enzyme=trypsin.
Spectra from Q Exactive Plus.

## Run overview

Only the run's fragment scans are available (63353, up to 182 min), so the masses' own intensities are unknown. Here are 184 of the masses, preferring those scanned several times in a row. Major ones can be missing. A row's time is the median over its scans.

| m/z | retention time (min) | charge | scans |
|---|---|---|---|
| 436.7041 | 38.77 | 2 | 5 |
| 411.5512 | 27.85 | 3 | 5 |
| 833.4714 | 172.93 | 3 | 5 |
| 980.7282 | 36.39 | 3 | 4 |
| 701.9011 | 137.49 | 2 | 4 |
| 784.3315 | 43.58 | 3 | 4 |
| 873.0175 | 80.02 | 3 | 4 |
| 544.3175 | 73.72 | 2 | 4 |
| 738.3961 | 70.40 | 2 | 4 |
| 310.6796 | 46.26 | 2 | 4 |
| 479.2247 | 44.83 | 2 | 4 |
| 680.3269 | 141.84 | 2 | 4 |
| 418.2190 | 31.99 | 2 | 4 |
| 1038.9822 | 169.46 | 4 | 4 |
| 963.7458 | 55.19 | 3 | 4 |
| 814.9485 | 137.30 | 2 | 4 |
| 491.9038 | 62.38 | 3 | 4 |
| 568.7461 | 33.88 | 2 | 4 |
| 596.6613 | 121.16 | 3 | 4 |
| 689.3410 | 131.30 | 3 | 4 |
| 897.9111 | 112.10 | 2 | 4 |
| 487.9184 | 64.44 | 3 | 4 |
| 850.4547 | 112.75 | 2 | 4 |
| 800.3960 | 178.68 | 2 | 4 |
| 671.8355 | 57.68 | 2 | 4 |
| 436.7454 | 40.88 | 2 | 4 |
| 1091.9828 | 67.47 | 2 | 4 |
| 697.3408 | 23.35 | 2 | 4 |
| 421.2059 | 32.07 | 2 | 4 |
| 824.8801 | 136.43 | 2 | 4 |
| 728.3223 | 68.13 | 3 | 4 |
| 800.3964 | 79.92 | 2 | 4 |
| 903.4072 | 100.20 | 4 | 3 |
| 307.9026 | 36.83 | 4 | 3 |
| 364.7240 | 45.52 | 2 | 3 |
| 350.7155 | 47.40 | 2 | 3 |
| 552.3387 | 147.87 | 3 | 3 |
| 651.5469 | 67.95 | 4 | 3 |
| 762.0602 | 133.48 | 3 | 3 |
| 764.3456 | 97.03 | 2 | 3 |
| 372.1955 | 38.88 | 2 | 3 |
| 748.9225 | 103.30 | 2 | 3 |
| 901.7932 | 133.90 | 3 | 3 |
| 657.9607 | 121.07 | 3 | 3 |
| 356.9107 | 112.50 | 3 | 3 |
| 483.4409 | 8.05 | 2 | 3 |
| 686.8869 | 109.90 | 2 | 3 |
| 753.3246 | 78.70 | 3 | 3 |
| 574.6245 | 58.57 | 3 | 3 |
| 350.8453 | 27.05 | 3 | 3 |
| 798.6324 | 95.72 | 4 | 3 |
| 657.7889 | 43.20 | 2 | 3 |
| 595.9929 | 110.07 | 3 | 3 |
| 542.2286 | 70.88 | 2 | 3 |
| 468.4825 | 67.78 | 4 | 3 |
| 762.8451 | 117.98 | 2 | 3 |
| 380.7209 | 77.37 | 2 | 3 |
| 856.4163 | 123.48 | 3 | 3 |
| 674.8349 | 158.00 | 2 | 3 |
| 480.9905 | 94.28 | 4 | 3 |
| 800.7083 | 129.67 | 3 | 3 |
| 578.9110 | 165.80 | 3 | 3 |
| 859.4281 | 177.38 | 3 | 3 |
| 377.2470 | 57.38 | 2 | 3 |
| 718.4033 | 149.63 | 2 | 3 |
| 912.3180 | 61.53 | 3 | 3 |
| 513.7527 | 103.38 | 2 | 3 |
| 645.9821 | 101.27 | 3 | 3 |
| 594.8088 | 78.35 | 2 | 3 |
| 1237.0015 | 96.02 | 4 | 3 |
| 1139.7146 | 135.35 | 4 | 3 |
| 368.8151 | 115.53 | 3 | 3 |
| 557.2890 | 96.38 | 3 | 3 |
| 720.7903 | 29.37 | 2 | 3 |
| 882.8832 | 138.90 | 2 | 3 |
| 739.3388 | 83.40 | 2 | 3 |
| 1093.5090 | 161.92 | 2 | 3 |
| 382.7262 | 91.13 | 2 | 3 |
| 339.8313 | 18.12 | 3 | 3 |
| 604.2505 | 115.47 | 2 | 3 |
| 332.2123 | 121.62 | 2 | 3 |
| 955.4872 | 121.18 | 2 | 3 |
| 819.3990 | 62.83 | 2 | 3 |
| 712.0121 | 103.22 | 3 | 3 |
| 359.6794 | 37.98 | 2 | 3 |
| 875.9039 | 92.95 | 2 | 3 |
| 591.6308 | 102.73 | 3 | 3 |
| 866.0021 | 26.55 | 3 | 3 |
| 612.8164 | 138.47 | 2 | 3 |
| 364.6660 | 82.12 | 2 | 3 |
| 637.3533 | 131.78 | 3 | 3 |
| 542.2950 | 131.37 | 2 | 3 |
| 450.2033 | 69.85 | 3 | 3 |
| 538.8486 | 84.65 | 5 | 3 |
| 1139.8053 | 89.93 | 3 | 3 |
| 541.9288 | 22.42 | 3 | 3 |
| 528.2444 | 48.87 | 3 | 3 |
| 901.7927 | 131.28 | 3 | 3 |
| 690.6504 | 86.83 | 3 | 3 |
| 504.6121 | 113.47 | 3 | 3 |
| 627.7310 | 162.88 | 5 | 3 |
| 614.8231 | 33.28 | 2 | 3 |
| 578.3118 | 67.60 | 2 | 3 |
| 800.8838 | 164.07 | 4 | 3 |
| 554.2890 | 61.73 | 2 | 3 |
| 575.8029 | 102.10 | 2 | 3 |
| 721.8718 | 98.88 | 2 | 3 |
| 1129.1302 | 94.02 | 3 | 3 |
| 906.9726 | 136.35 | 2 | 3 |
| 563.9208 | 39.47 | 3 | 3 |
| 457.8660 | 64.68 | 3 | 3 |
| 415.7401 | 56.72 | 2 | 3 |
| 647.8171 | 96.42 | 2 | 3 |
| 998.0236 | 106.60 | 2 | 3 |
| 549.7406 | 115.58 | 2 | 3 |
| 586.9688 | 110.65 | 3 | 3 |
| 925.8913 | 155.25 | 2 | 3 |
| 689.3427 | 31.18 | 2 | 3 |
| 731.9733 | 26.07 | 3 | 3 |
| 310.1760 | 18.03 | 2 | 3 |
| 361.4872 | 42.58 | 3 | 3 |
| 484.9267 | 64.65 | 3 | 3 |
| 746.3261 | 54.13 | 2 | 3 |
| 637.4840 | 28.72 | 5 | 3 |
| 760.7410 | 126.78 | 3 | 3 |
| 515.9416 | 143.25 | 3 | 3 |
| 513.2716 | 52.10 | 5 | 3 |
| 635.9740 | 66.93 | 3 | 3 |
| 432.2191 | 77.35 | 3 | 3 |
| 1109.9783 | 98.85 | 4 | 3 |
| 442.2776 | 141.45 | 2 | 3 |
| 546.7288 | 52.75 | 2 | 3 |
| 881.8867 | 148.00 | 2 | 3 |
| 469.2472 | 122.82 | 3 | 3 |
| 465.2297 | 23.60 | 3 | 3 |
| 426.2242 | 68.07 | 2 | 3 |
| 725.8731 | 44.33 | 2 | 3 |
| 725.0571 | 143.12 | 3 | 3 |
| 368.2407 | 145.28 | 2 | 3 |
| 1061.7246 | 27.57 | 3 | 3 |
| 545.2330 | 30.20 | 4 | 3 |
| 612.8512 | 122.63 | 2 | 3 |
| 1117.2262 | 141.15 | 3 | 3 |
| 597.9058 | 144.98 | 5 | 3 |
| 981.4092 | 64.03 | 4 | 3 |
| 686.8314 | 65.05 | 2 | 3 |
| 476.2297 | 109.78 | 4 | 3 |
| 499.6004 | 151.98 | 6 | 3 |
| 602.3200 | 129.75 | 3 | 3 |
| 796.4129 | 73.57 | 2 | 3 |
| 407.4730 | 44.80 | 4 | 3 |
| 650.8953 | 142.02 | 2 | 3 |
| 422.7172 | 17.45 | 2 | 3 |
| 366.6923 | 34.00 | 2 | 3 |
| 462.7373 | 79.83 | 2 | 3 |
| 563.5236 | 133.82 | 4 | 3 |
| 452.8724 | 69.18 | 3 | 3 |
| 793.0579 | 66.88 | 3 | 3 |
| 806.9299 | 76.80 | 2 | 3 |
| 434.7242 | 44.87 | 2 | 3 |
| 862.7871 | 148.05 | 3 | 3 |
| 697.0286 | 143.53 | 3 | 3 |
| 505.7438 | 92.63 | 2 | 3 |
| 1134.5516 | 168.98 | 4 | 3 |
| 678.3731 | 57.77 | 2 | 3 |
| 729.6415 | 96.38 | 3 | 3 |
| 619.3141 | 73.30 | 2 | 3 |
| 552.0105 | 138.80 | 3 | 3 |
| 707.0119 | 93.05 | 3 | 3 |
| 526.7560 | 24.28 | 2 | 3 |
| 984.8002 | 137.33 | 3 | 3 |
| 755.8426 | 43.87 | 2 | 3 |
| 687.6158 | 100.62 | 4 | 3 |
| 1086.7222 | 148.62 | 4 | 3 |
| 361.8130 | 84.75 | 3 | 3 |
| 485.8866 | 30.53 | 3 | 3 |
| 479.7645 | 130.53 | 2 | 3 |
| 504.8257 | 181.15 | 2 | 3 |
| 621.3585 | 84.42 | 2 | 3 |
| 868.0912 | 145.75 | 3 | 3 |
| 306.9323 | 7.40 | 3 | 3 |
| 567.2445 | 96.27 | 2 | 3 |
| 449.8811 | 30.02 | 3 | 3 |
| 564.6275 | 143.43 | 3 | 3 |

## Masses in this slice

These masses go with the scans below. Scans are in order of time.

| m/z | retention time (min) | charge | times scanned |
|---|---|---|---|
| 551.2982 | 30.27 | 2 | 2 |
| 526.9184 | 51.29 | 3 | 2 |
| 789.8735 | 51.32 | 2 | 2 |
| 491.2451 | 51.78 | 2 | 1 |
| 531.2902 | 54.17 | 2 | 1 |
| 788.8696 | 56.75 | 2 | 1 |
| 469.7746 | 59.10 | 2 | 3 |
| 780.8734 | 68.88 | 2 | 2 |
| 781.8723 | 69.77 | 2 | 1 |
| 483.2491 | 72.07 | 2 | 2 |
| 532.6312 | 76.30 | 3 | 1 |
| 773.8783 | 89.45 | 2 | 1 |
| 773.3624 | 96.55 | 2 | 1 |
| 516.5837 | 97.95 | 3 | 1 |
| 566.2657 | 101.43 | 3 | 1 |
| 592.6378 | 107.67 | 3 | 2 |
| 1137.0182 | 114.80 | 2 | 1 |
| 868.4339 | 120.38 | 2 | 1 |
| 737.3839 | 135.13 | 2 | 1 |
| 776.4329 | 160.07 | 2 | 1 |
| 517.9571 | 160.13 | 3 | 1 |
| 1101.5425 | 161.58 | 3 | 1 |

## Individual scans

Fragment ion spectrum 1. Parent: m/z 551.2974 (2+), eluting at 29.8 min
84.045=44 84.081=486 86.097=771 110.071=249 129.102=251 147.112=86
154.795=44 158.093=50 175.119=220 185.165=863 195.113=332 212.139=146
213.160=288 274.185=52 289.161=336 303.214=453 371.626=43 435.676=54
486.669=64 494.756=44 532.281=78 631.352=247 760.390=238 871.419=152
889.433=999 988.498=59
Leading candidate: LVEEVNDKR (very high, 99%)
Assigned peaks: y1 (175.119), y2 (303.214), y4 (532.281), y5 (631.352), y6 (760.390), y7 (889.433), y8 (988.498), y8^2 (494.756), b2 (213.160), y1-NH3 (158.093), y7-H2O (871.419), a2 (185.165), imm. E-H2O (84.045), imm. K-NH3 (84.081), imm. L/I (86.097)

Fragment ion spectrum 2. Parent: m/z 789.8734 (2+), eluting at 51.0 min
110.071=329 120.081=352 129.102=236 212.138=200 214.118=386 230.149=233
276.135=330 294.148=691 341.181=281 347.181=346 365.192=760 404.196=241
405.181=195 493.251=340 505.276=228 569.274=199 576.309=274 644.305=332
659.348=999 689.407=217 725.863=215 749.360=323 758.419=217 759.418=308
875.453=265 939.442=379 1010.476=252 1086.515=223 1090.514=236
Leading candidate: LNHQM[+15.9949]EGLAFQM[+15.9949]K (high, 90%)
Assigned peaks: y2 (294.148), y4 (569.274), y9 (1086.515), b3 (365.192), b4 (493.251), b8 (939.442), b9 (1010.476), y1-H2O (129.102), y2-CH4SO (230.149), y3-H2O (404.196), y3-NH3 (405.181), y4-CH4SO (505.276), b3-H2O (347.181), int. FQ (276.135), imm. H (110.071), imm. F (120.081)

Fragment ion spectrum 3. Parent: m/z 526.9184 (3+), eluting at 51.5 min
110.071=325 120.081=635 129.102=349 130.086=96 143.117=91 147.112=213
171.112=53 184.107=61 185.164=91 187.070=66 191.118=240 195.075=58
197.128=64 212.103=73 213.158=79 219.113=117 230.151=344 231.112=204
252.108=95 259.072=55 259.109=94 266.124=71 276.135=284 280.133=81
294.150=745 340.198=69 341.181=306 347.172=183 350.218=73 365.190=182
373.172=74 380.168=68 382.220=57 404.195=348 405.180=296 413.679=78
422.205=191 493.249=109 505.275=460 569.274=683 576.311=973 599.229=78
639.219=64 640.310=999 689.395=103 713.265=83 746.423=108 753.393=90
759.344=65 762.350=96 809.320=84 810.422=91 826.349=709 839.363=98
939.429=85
The same neutral mass as scan 2, at another charge. Recurring here: scan 2's b3, b4, b8, y2 and y4.
Leading candidate: LNHQM[+15.9949]EGLAFQM[+15.9949]K (very high, 99%)
Assigned peaks: y1 (147.112), y2 (294.150), y3 (422.205), y4 (569.274), y5 (640.310), y6 (753.393), y7 (810.422), b3 (365.190), b4 (493.249), b7 (826.349), b7^2 (413.679), b8 (939.429), y1-H2O (129.102), y1-NH3 (130.086), y2-CH4SO (230.151), y2-H2O (276.135), y3-H2O (404.195), y3-NH3 (405.180), y4-CH4SO (505.275), y5-CH4SO (576.311), y6-CH4SO (689.395), b7-CH4SO (762.350), b7-NH3 (809.320), int. GL-CO (143.117), int. GL (171.112), int. EG (187.070), int. AF-CO (191.118), int. AF (219.113), int. NH (252.108), int. HQ (266.124), int. AFQ (347.172), int. NHQ (380.168), imm. H (110.071), imm. F (120.081)

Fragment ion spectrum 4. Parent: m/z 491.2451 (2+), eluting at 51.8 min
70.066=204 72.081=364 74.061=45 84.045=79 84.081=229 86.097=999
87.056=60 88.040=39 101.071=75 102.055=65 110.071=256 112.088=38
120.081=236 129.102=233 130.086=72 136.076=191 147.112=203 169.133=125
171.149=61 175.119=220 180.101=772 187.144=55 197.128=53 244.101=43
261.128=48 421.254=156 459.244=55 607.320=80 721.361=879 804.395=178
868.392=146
Leading candidate: LM[+15.9949]NDAFVR (very high, 99%)
Assigned peaks: y1 (175.119), y3 (421.254), y5 (607.320), y6 (721.361), y7 (868.392), b2 (261.128), y7-CH4SO (804.395), b2-CH4SO (197.128), p-CH4SO^2 (459.244), imm. V (72.081), imm. L/I (86.097), imm. N (87.056), imm. D (88.040), imm. R-NH3 (112.088), imm. F (120.081)

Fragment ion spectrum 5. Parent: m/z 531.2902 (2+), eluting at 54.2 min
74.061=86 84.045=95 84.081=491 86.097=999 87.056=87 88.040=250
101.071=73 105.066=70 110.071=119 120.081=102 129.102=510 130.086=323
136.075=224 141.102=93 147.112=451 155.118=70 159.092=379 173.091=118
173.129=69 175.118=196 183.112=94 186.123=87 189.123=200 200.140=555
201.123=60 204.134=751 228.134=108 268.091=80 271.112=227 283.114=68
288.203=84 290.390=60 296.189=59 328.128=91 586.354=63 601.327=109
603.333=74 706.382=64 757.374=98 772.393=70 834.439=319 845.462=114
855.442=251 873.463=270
Leading candidate: not identified

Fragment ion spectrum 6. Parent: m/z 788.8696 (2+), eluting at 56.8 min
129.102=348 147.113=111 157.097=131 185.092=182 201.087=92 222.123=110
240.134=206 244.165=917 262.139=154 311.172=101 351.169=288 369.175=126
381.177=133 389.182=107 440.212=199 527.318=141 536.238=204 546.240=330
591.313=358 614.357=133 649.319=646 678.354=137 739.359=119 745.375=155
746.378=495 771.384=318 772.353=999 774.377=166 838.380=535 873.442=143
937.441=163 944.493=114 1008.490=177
Leading candidate: [-17.0265]-QKEAEAVC[+57.0215]SPIM[+15.9949]SK (very high, 99%)
Assigned peaks: y1 (147.113), y3 (381.177), y5 (591.313), y6 (678.354), y7 (838.380), y8 (937.441), y9 (1008.490), b2 (240.134), b3 (369.175), b4 (440.212), b7 (739.359), y1-H2O (129.102), y5-CH4SO (527.318), y7-CH4SO (774.377), y8-CH4SO (873.442), b2-H2O (222.123), b3-H2O (351.169)

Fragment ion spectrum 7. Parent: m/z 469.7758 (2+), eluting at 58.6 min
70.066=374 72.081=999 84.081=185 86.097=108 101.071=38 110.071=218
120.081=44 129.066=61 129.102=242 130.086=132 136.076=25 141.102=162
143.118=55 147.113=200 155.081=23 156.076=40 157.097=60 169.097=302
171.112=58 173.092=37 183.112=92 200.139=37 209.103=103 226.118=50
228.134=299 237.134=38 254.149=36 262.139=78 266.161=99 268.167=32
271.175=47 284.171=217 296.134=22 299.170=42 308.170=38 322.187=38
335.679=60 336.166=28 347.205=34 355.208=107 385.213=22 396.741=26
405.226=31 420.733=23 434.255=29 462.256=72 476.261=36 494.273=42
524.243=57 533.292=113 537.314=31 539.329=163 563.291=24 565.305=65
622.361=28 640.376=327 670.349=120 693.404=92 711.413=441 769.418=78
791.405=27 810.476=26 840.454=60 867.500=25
Leading candidate: AGVATALAHK (very high, 99%)
Assigned peaks: y1 (147.113), y2 (284.171), y3 (355.208), y5 (539.329), y6 (640.376), y7 (711.413), y8 (810.476), y9 (867.500), y9^2 (434.255), b2 (129.066), b3 (228.134), b4 (299.170), y1-H2O (129.102), y1-NH3 (130.086), y2-H2O (266.161), y6-H2O (622.361), y7-H2O (693.404), y7-H2O^2 (347.205), y8-H2O^2 (396.741), a2 (101.071), a3 (200.139), a4 (271.175), int. VA-CO (143.118), int. AT-H2O (155.081), int. GV (157.097), int. VA (171.112), int. AT (173.092), int. AH (209.103), int. LAH (322.187), imm. V (72.081), imm. K-NH3 (84.081), imm. L/I (86.097), imm. H (110.071)

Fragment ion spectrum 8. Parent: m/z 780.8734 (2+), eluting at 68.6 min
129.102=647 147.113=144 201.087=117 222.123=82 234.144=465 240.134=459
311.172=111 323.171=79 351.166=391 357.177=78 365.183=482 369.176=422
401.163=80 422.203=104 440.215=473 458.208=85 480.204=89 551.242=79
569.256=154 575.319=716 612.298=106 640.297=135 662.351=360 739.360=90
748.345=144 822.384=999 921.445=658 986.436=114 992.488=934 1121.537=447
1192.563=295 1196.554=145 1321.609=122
Relative to scan 6, this peptide measures about 15.99 Da lighter. The peaks in common include that scan's b2, b3, b4, b7 and y1. Moved by the same mass: scan 6's y3 to 365.183, y5 to 575.319, y6 to 662.351, y7 to 822.384, y8 to 921.445.
Leading candidate: [-17.0265]-QKEAEAVC[+57.0215]SPIMSK (very high, 99%)
Assigned peaks: y1 (147.113), y2 (234.144), y3 (365.183), y5 (575.319), y6 (662.351), y7 (822.384), y8 (921.445), y9 (992.488), y10 (1121.537), y11 (1192.563), y12 (1321.609), b2 (240.134), b3 (369.176), b4 (440.215), b5 (569.256), b6 (640.297), b7 (739.360), b9 (986.436), b11 (1196.554), y1-H2O (129.102), b2-H2O (222.123), b3-H2O (351.166), b4-H2O (422.203), b5-H2O (551.242), a6 (612.298), int. EA (201.087), int. EAEA (401.163), int. C[+57.0215]SPI (458.208)

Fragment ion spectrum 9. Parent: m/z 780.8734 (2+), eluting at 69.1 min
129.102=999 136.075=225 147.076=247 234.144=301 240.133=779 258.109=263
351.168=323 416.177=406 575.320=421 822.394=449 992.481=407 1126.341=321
The same precursor as scan 8. Shared peaks include scan 8's b2, y2, y5, y7 and y9.
Leading candidate: [-17.0265]-QKEAEAVC[+57.0215]SPIMSK (high, 90%)
Assigned peaks: y2 (234.144), y5 (575.320), y7 (822.394), y9 (992.481), b2 (240.133), y1-H2O (129.102), b3-H2O (351.168)

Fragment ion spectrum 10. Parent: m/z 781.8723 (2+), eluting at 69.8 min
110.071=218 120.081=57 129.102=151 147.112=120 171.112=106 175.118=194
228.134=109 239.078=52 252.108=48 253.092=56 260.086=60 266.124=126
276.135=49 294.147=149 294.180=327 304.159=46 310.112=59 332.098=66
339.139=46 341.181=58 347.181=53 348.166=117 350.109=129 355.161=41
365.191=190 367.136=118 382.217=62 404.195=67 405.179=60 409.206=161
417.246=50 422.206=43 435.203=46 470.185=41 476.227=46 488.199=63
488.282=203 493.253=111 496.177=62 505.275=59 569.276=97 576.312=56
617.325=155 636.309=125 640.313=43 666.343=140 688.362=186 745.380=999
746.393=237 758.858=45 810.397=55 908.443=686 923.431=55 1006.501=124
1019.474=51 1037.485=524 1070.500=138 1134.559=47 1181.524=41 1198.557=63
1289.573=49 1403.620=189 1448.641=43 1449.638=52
Relative to scan 2, this peptide measures about 16.00 Da lighter. Shared peaks include scan 2's b3, b4, y2 and y4. Shifted by that mass: that scan's b8 to 923.431, y9 to 1070.500.
Leading candidate: LNHQMEGLAFQM[+15.9949]K (high, 90%)
Assigned peaks: y1 (147.112), y2 (294.147), y3 (422.206), y4 (569.276), y5 (640.313), y9 (1070.500), y10 (1198.557), y12 (1449.638), b2 (228.134), b3 (365.191), b4 (493.253), b8 (923.431), y1-H2O (129.102), y2-H2O (276.135), y3-H2O (404.195), y3-NH3 (405.179), y4-CH4SO (505.275), y5-CH4SO (576.312), y9-CH4SO (1006.501), y10-CH4SO (1134.559), y10-NH3 (1181.524), b3-H2O (347.181), b3-NH3 (348.166), b4-NH3 (476.227), imm. H (110.071), imm. F (120.081)

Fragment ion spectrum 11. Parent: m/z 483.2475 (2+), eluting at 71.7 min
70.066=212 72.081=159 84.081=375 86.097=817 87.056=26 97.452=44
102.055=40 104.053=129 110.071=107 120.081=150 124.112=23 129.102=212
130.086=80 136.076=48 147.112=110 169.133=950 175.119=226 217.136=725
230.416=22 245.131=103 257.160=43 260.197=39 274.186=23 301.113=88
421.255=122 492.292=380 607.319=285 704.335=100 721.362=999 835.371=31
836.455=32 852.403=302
Relative to scan 4, the neutral mass is about 16.00 Da lighter. Recurring here: that scan's y1, y3, y5 and y6. Shifted by that mass: that scan's b2 to 245.131, y7 to 852.403.
Leading candidate: LMNDAFVR (very high, 99%)
Assigned peaks: y1 (175.119), y2 (274.186), y3 (421.255), y4 (492.292), y5 (607.319), y6 (721.362), y7 (852.403), b2 (245.131), y2-NH3 (257.160), y6-NH3 (704.335), y7-NH3 (835.371), a2 (217.136), int. NDA (301.113), imm. V (72.081), imm. L/I (86.097), imm. N (87.056), imm. M (104.053), imm. F (120.081)

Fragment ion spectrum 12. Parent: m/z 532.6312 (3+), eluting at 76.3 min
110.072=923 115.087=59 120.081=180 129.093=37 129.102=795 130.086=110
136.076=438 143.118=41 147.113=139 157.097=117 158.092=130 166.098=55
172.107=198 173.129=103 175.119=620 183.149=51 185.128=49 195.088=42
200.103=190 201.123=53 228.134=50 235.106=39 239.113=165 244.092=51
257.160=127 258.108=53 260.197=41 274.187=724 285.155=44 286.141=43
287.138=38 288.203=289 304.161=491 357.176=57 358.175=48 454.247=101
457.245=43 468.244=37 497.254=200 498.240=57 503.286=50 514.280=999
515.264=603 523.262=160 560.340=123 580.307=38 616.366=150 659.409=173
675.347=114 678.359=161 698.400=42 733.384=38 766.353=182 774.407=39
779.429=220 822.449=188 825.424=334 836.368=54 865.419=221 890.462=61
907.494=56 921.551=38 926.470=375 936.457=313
Leading candidate: unknown
Seems to contain ions of: GVQYLNEIK, charge 2, m/z 532.29; its peaks: y1 (147.113), b2 (157.097), y2 (260.197), b3 (285.155), y4 (503.286), y5 (616.366), b6 (675.347), y6 (779.429), y7 (907.494)

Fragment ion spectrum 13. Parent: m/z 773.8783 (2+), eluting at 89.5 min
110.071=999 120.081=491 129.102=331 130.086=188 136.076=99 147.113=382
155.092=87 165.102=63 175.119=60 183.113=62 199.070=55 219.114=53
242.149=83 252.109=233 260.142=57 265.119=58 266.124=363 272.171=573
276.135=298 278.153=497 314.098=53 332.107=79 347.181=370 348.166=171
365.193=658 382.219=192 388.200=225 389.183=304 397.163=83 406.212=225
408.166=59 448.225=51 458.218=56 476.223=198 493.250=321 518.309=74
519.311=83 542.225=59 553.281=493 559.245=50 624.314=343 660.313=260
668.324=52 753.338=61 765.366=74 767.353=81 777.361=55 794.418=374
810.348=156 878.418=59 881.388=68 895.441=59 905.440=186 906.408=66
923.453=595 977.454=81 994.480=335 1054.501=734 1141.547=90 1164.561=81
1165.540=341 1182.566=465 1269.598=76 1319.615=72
Against scan 10, the neutral mass is about 15.99 Da lighter. Shared peaks include that scan's b3, b4 and y1. Shifted by that mass: that scan's y2 to 278.153, y3 to 406.212, y4 to 553.281, y5 to 624.314, y9 to 1054.501.
Leading candidate: LNHQMEGLAFQMK (very high, 99%)
Assigned peaks: y1 (147.113), y2 (278.153), y3 (406.212), y4 (553.281), y5 (624.314), y7 (794.418), y9 (1054.501), y10 (1182.566), y11 (1319.615), y11^2 (660.313), b3 (365.193), b4 (493.250), b6 (753.338), b7 (810.348), b8 (923.453), b9 (994.480), b10 (1141.547), b11 (1269.598), y1-H2O (129.102), y1-NH3 (130.086), y2-H2O (260.142), y3-H2O (388.200), y3-NH3 (389.183), y10-H2O (1164.561), y10-NH3 (1165.540), b3-H2O (347.181), b3-NH3 (348.166), b4-NH3 (476.223), b7-NH3^2 (397.163), b8-H2O (905.440), b8-NH3 (906.408), b9-NH3 (977.454), a8 (895.441), p-NH3^2 (765.366), int. AF (219.114), int. GLA (242.149), int. NH (252.109), int. HQ (266.124), int. FQ (276.135), imm. H (110.071), imm. F (120.081)

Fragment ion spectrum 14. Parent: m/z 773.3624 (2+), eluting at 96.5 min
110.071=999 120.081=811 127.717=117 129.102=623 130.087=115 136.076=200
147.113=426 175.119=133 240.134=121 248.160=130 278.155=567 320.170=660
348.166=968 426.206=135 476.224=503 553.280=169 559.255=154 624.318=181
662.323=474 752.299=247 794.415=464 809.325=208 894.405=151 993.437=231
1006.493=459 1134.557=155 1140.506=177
Relative to scan 10, the neutral mass is about 17.02 Da lighter. The peaks in common include that scan's y1. Moved by the same mass: scan 10's b3 to 348.166, b4 to 476.224.
Leading candidate: LN[-17.0265]HQM[+15.9949]EGLAFQMK (moderate, 70%)
Assigned peaks: y1 (147.113), y2 (278.155), y4 (553.280), y5 (624.318), y7 (794.415), b3 (348.166), b4 (476.224), b6 (752.299), b7 (809.325), b9 (993.437), b10 (1140.506), y1-H2O (129.102), y1-NH3 (130.087), y10-CH4SO (1134.557), a3 (320.170), imm. H (110.071), imm. F (120.081)

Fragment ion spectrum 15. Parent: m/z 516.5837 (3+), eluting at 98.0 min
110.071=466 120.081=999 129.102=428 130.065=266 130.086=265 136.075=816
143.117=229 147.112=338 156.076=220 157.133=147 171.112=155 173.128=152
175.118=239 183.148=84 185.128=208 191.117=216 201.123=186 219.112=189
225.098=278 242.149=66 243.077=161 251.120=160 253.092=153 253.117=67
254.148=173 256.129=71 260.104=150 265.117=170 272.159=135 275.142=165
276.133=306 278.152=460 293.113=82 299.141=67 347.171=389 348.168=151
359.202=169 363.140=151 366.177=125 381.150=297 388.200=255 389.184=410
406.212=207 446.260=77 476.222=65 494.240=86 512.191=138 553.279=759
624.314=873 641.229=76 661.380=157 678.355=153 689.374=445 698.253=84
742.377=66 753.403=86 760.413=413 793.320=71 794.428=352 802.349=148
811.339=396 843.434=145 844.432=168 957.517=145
Against scan 13, this peptide measures about 0.99 Da heavier. Recurring here: scan 13's y1, y2, y3, y4, y5 and y7. Shifted by that mass: that scan's b3 to 366.177, b4 to 494.240, b7 to 811.339.
Leading candidate: LN[+0.9840]HQMEGLAFQMK (high, 90%); alternatively LNHQ[+0.9840]MEGLAFQMK (very low, 5%)
Localization is not certain.
Assigned peaks (first sequence): y1 (147.112), y2 (278.152), y3 (406.212), y4 (553.279), y5 (624.314), y7 (794.428), b3 (366.177), b4 (494.240), b7 (811.339), y1-H2O (129.102), y1-NH3 (130.086), y3-H2O (388.200), y3-NH3 (389.184), b3-H2O (348.168), b4-H2O (476.222), b7-H2O (793.320), a2 (201.123), int. GL-CO (143.117), int. LA-CO (157.133), int. GL (171.112), int. LA (185.128), int. AF-CO (191.117), int. AF (219.112), int. N[+0.9840]H-CO (225.098), int. GLA (242.149), int. N[+0.9840]H (253.092), int. QM (260.104), int. FQ (276.133), int. AFQ (347.171), int. N[+0.9840]HQ (381.150), int. N[+0.9840]HQM (512.191), imm. H (110.071), imm. F (120.081)

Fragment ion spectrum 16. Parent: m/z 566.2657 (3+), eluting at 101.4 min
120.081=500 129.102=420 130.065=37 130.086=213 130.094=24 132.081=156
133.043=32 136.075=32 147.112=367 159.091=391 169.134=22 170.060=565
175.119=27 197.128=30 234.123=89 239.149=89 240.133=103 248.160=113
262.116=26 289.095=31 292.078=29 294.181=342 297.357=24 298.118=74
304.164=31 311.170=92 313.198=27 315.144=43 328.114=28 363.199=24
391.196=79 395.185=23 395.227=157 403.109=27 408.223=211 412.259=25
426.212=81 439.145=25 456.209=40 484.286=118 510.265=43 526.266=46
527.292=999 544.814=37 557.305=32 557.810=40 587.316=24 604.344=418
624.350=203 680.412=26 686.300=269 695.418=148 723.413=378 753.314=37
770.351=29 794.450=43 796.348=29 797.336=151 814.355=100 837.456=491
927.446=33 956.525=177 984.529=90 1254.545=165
Leading candidate: WQKPDDLQC[+57.0215]MFTK (very high, 99%)
Assigned peaks: y1 (147.112), y2 (248.160), y3 (395.227), y4 (526.266), y5 (686.300), y6 (814.355), y7 (927.446), y10 (1254.545), b2 (315.144), b6 (770.351), y1-H2O (129.102), y1-NH3 (130.086), y6-H2O (796.348), y6-NH3 (797.336), b2-NH3 (298.118), b3-NH3 (426.212), b6-NH3 (753.314), int. PDD (328.114), int. C[+57.0215]MF (439.145), int. KPDD (456.209), imm. F (120.081), imm. C(cam) (133.043), imm. W (159.091)

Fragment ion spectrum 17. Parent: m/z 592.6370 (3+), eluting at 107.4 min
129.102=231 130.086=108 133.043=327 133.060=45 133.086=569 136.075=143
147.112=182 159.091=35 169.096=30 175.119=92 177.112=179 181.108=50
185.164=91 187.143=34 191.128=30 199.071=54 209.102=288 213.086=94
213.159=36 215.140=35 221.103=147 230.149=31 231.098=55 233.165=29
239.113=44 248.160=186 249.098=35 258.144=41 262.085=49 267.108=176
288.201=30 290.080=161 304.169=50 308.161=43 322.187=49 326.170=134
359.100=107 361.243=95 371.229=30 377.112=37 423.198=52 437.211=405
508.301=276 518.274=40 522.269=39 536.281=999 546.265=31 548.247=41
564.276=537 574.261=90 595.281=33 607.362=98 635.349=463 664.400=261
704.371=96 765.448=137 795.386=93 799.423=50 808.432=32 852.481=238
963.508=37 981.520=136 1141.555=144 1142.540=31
Leading candidate: HAIDVVC[+57.0215]ESTGVFLTK (very high, 99%)
Assigned peaks: y1 (147.112), y2 (248.160), y3 (361.243), y6 (664.400), y7 (765.448), y8 (852.481), y9 (981.520), y10 (1141.555), b2 (209.102), b3 (322.187), b4 (437.211), b5 (536.281), b6 (635.349), b7 (795.386), y1-H2O (129.102), y1-NH3 (130.086), y2-H2O (230.149), y9-H2O (963.508), b5-H2O (518.274), a2 (181.108), int. LT-CO (187.143), int. LT (215.140), int. TGV (258.144), int. C[+57.0215]E-CO (262.085), int. C[+57.0215]E (290.080), int. C[+57.0215]ES-H2O (359.100), int. C[+57.0215]ES (377.112), imm. C(cam) (133.043)

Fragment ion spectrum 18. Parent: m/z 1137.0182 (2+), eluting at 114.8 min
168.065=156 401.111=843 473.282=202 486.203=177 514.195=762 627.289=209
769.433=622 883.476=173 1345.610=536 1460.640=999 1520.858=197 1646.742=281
Leading candidate: C[+57.0215]Q[-17.0265]EILSVDC[+57.0215]STNNPAQANLR (low, 40%)
Assigned peaks: y4 (473.282), y7 (769.433), y8 (883.476), y12 (1345.610), y13 (1460.640), y15 (1646.742), b3 (401.111), b4 (514.195), b5 (627.289), a4 (486.203)

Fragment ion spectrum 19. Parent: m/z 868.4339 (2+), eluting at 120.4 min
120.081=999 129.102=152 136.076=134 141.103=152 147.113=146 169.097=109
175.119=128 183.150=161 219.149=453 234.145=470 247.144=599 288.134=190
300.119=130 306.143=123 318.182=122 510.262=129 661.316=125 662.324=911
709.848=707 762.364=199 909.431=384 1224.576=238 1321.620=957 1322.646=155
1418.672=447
Leading candidate: VFAPPSDLFANDEVSK (very high, 99%)
Assigned peaks: y1 (147.113), y2 (234.145), y7 (762.364), y8 (909.431), y11 (1224.576), y12 (1321.620), y12^2 (661.316), y13 (1418.672), y13^2 (709.848), b2 (247.144), b3 (318.182), y1-H2O (129.102), a2 (219.149), int. AP-CO (141.103), int. AP (169.097), int. PSD (300.119), imm. F (120.081)

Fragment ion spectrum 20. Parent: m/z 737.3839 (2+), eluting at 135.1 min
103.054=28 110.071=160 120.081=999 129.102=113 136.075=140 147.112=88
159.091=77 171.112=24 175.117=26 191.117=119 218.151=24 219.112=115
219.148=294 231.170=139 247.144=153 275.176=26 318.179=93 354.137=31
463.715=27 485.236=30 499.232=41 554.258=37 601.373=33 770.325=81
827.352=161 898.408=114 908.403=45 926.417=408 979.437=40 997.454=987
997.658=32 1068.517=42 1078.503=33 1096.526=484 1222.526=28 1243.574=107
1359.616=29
Leading candidate: SITHDTDGVAVFVL (very high, 99%)
Assigned peaks: y2 (231.170), b5 (554.258), b7 (770.325), b8 (827.352), b9 (926.417), b9^2 (463.715), b10 (997.454), b10^2 (499.232), b11 (1096.526), b9-H2O (908.403), b10-H2O (979.437), b11-H2O (1078.503), int. VA (171.112), int. VF-CO (219.148), int. VF (247.144), int. AVF (318.179), imm. H (110.071), imm. F (120.081)

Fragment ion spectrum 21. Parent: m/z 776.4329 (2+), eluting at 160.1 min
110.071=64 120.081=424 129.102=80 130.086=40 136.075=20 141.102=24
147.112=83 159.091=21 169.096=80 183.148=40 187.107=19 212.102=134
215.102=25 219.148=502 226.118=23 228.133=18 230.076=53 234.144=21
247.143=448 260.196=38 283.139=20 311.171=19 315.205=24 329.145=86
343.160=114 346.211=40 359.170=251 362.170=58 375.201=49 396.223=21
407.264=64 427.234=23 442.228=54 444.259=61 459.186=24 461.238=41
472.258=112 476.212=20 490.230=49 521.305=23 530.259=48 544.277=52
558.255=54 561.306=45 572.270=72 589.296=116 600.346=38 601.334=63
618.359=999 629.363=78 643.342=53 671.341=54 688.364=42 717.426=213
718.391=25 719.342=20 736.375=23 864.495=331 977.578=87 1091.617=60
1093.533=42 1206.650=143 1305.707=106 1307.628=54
Leading candidate: VFVDNLFVPNFLK (very high, 99%)
Assigned peaks: y1 (147.112), y2 (260.196), y3 (407.264), y4 (521.305), y5 (618.359), y6 (717.426), y7 (864.495), y8 (977.578), y9 (1091.617), y10 (1206.650), y11 (1305.707), b2 (247.143), b3 (346.211), b4 (461.238), b6 (688.364), y1-H2O (129.102), y1-NH3 (130.086), y5-NH3 (601.334), b5-NH3 (558.255), b6-NH3 (671.341), a2 (219.148), int. VD-CO (187.107), int. PN (212.102), int. VD (215.102), int. NL (228.133), int. DN (230.076), int. VPN (311.171), int. VDN (329.145), int. DNL (343.160), int. PNF (359.170), int. FVD (362.170), int. NLF (375.201), int. VDNL (442.228), int. FVDN (476.212), int. DNLF (490.230), imm. F (120.081)

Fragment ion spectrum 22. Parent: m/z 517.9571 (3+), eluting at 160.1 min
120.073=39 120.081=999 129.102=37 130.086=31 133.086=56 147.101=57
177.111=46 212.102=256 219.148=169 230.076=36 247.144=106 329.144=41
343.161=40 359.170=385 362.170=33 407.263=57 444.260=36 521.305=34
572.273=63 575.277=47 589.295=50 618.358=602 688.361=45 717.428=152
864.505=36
The same neutral mass as scan 21, at another charge and at about the same time. Recurring here: that scan's b2, b6, y3, y4, y5, y6 and y7.
Leading candidate: VFVDNLFVPNFLK (very high, 99%)
Assigned peaks: y3 (407.263), y4 (521.305), y5 (618.358), y6 (717.428), y7 (864.505), b2 (247.144), b5 (575.277), b6 (688.361), y1-H2O (129.102), y1-NH3 (130.086), a2 (219.148), int. PN (212.102), int. DN (230.076), int. VDN (329.144), int. DNL (343.161), int. PNF (359.170), int. FVD (362.170), imm. F (120.081)

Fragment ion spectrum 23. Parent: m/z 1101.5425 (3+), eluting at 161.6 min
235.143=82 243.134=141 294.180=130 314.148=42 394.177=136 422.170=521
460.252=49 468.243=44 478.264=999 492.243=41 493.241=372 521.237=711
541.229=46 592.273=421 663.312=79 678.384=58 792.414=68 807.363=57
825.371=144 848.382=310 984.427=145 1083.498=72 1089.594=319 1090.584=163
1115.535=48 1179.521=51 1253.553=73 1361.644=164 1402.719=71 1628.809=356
Leading candidate: [-17.0265]-QFYVAAQGILWNYHPEPTDPSLNSIPSFK (high, 90%)
Assigned peaks: y2 (294.180), y4 (478.264), y6 (678.384), y7 (792.414), y10 (1089.594), y13 (1402.719), y15 (1628.809), b3 (422.170), b4 (521.237), b5 (592.273), b6 (663.312), b8 (848.382), y4-H2O (460.252), a3 (394.177), a4 (493.241)

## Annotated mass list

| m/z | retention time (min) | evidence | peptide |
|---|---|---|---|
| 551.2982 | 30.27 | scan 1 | LVEEVNDKR |
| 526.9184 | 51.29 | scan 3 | LNHQM[+15.9949]EGLAFQM[+15.9949]K |
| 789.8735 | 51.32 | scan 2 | LNHQM[+15.9949]EGLAFQM[+15.9949]K |
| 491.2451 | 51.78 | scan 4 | LM[+15.9949]NDAFVR |
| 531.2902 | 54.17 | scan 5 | not assigned |
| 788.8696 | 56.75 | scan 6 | [-17.0265]-QKEAEAVC[+57.0215]SPIM[+15.9949]SK |
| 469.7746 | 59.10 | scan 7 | AGVATALAHK |
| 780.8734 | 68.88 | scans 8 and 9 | [-17.0265]-QKEAEAVC[+57.0215]SPIMSK |
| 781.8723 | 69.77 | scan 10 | LNHQMEGLAFQM[+15.9949]K |
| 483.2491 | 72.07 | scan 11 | LMNDAFVR |
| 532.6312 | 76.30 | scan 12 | not assigned |
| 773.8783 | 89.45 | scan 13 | LNHQMEGLAFQMK |
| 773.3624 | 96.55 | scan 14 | LN[-17.0265]HQM[+15.9949]EGLAFQMK (uncertain) |
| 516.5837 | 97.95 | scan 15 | LN[+0.9840]HQMEGLAFQMK (site uncertain) |
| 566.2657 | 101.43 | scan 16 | WQKPDDLQC[+57.0215]MFTK |
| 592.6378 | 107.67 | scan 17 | HAIDVVC[+57.0215]ESTGVFLTK |
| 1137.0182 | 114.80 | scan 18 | C[+57.0215]Q[-17.0265]EILSVDC[+57.0215]STNNPAQANLR (only a guess) |
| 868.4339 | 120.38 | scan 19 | VFAPPSDLFANDEVSK |
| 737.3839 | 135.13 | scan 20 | SITHDTDGVAVFVL |
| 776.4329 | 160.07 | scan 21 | VFVDNLFVPNFLK |
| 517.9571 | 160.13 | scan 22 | VFVDNLFVPNFLK |
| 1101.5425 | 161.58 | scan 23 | [-17.0265]-QFYVAAQGILWNYHPEPTDPSLNSIPSFK |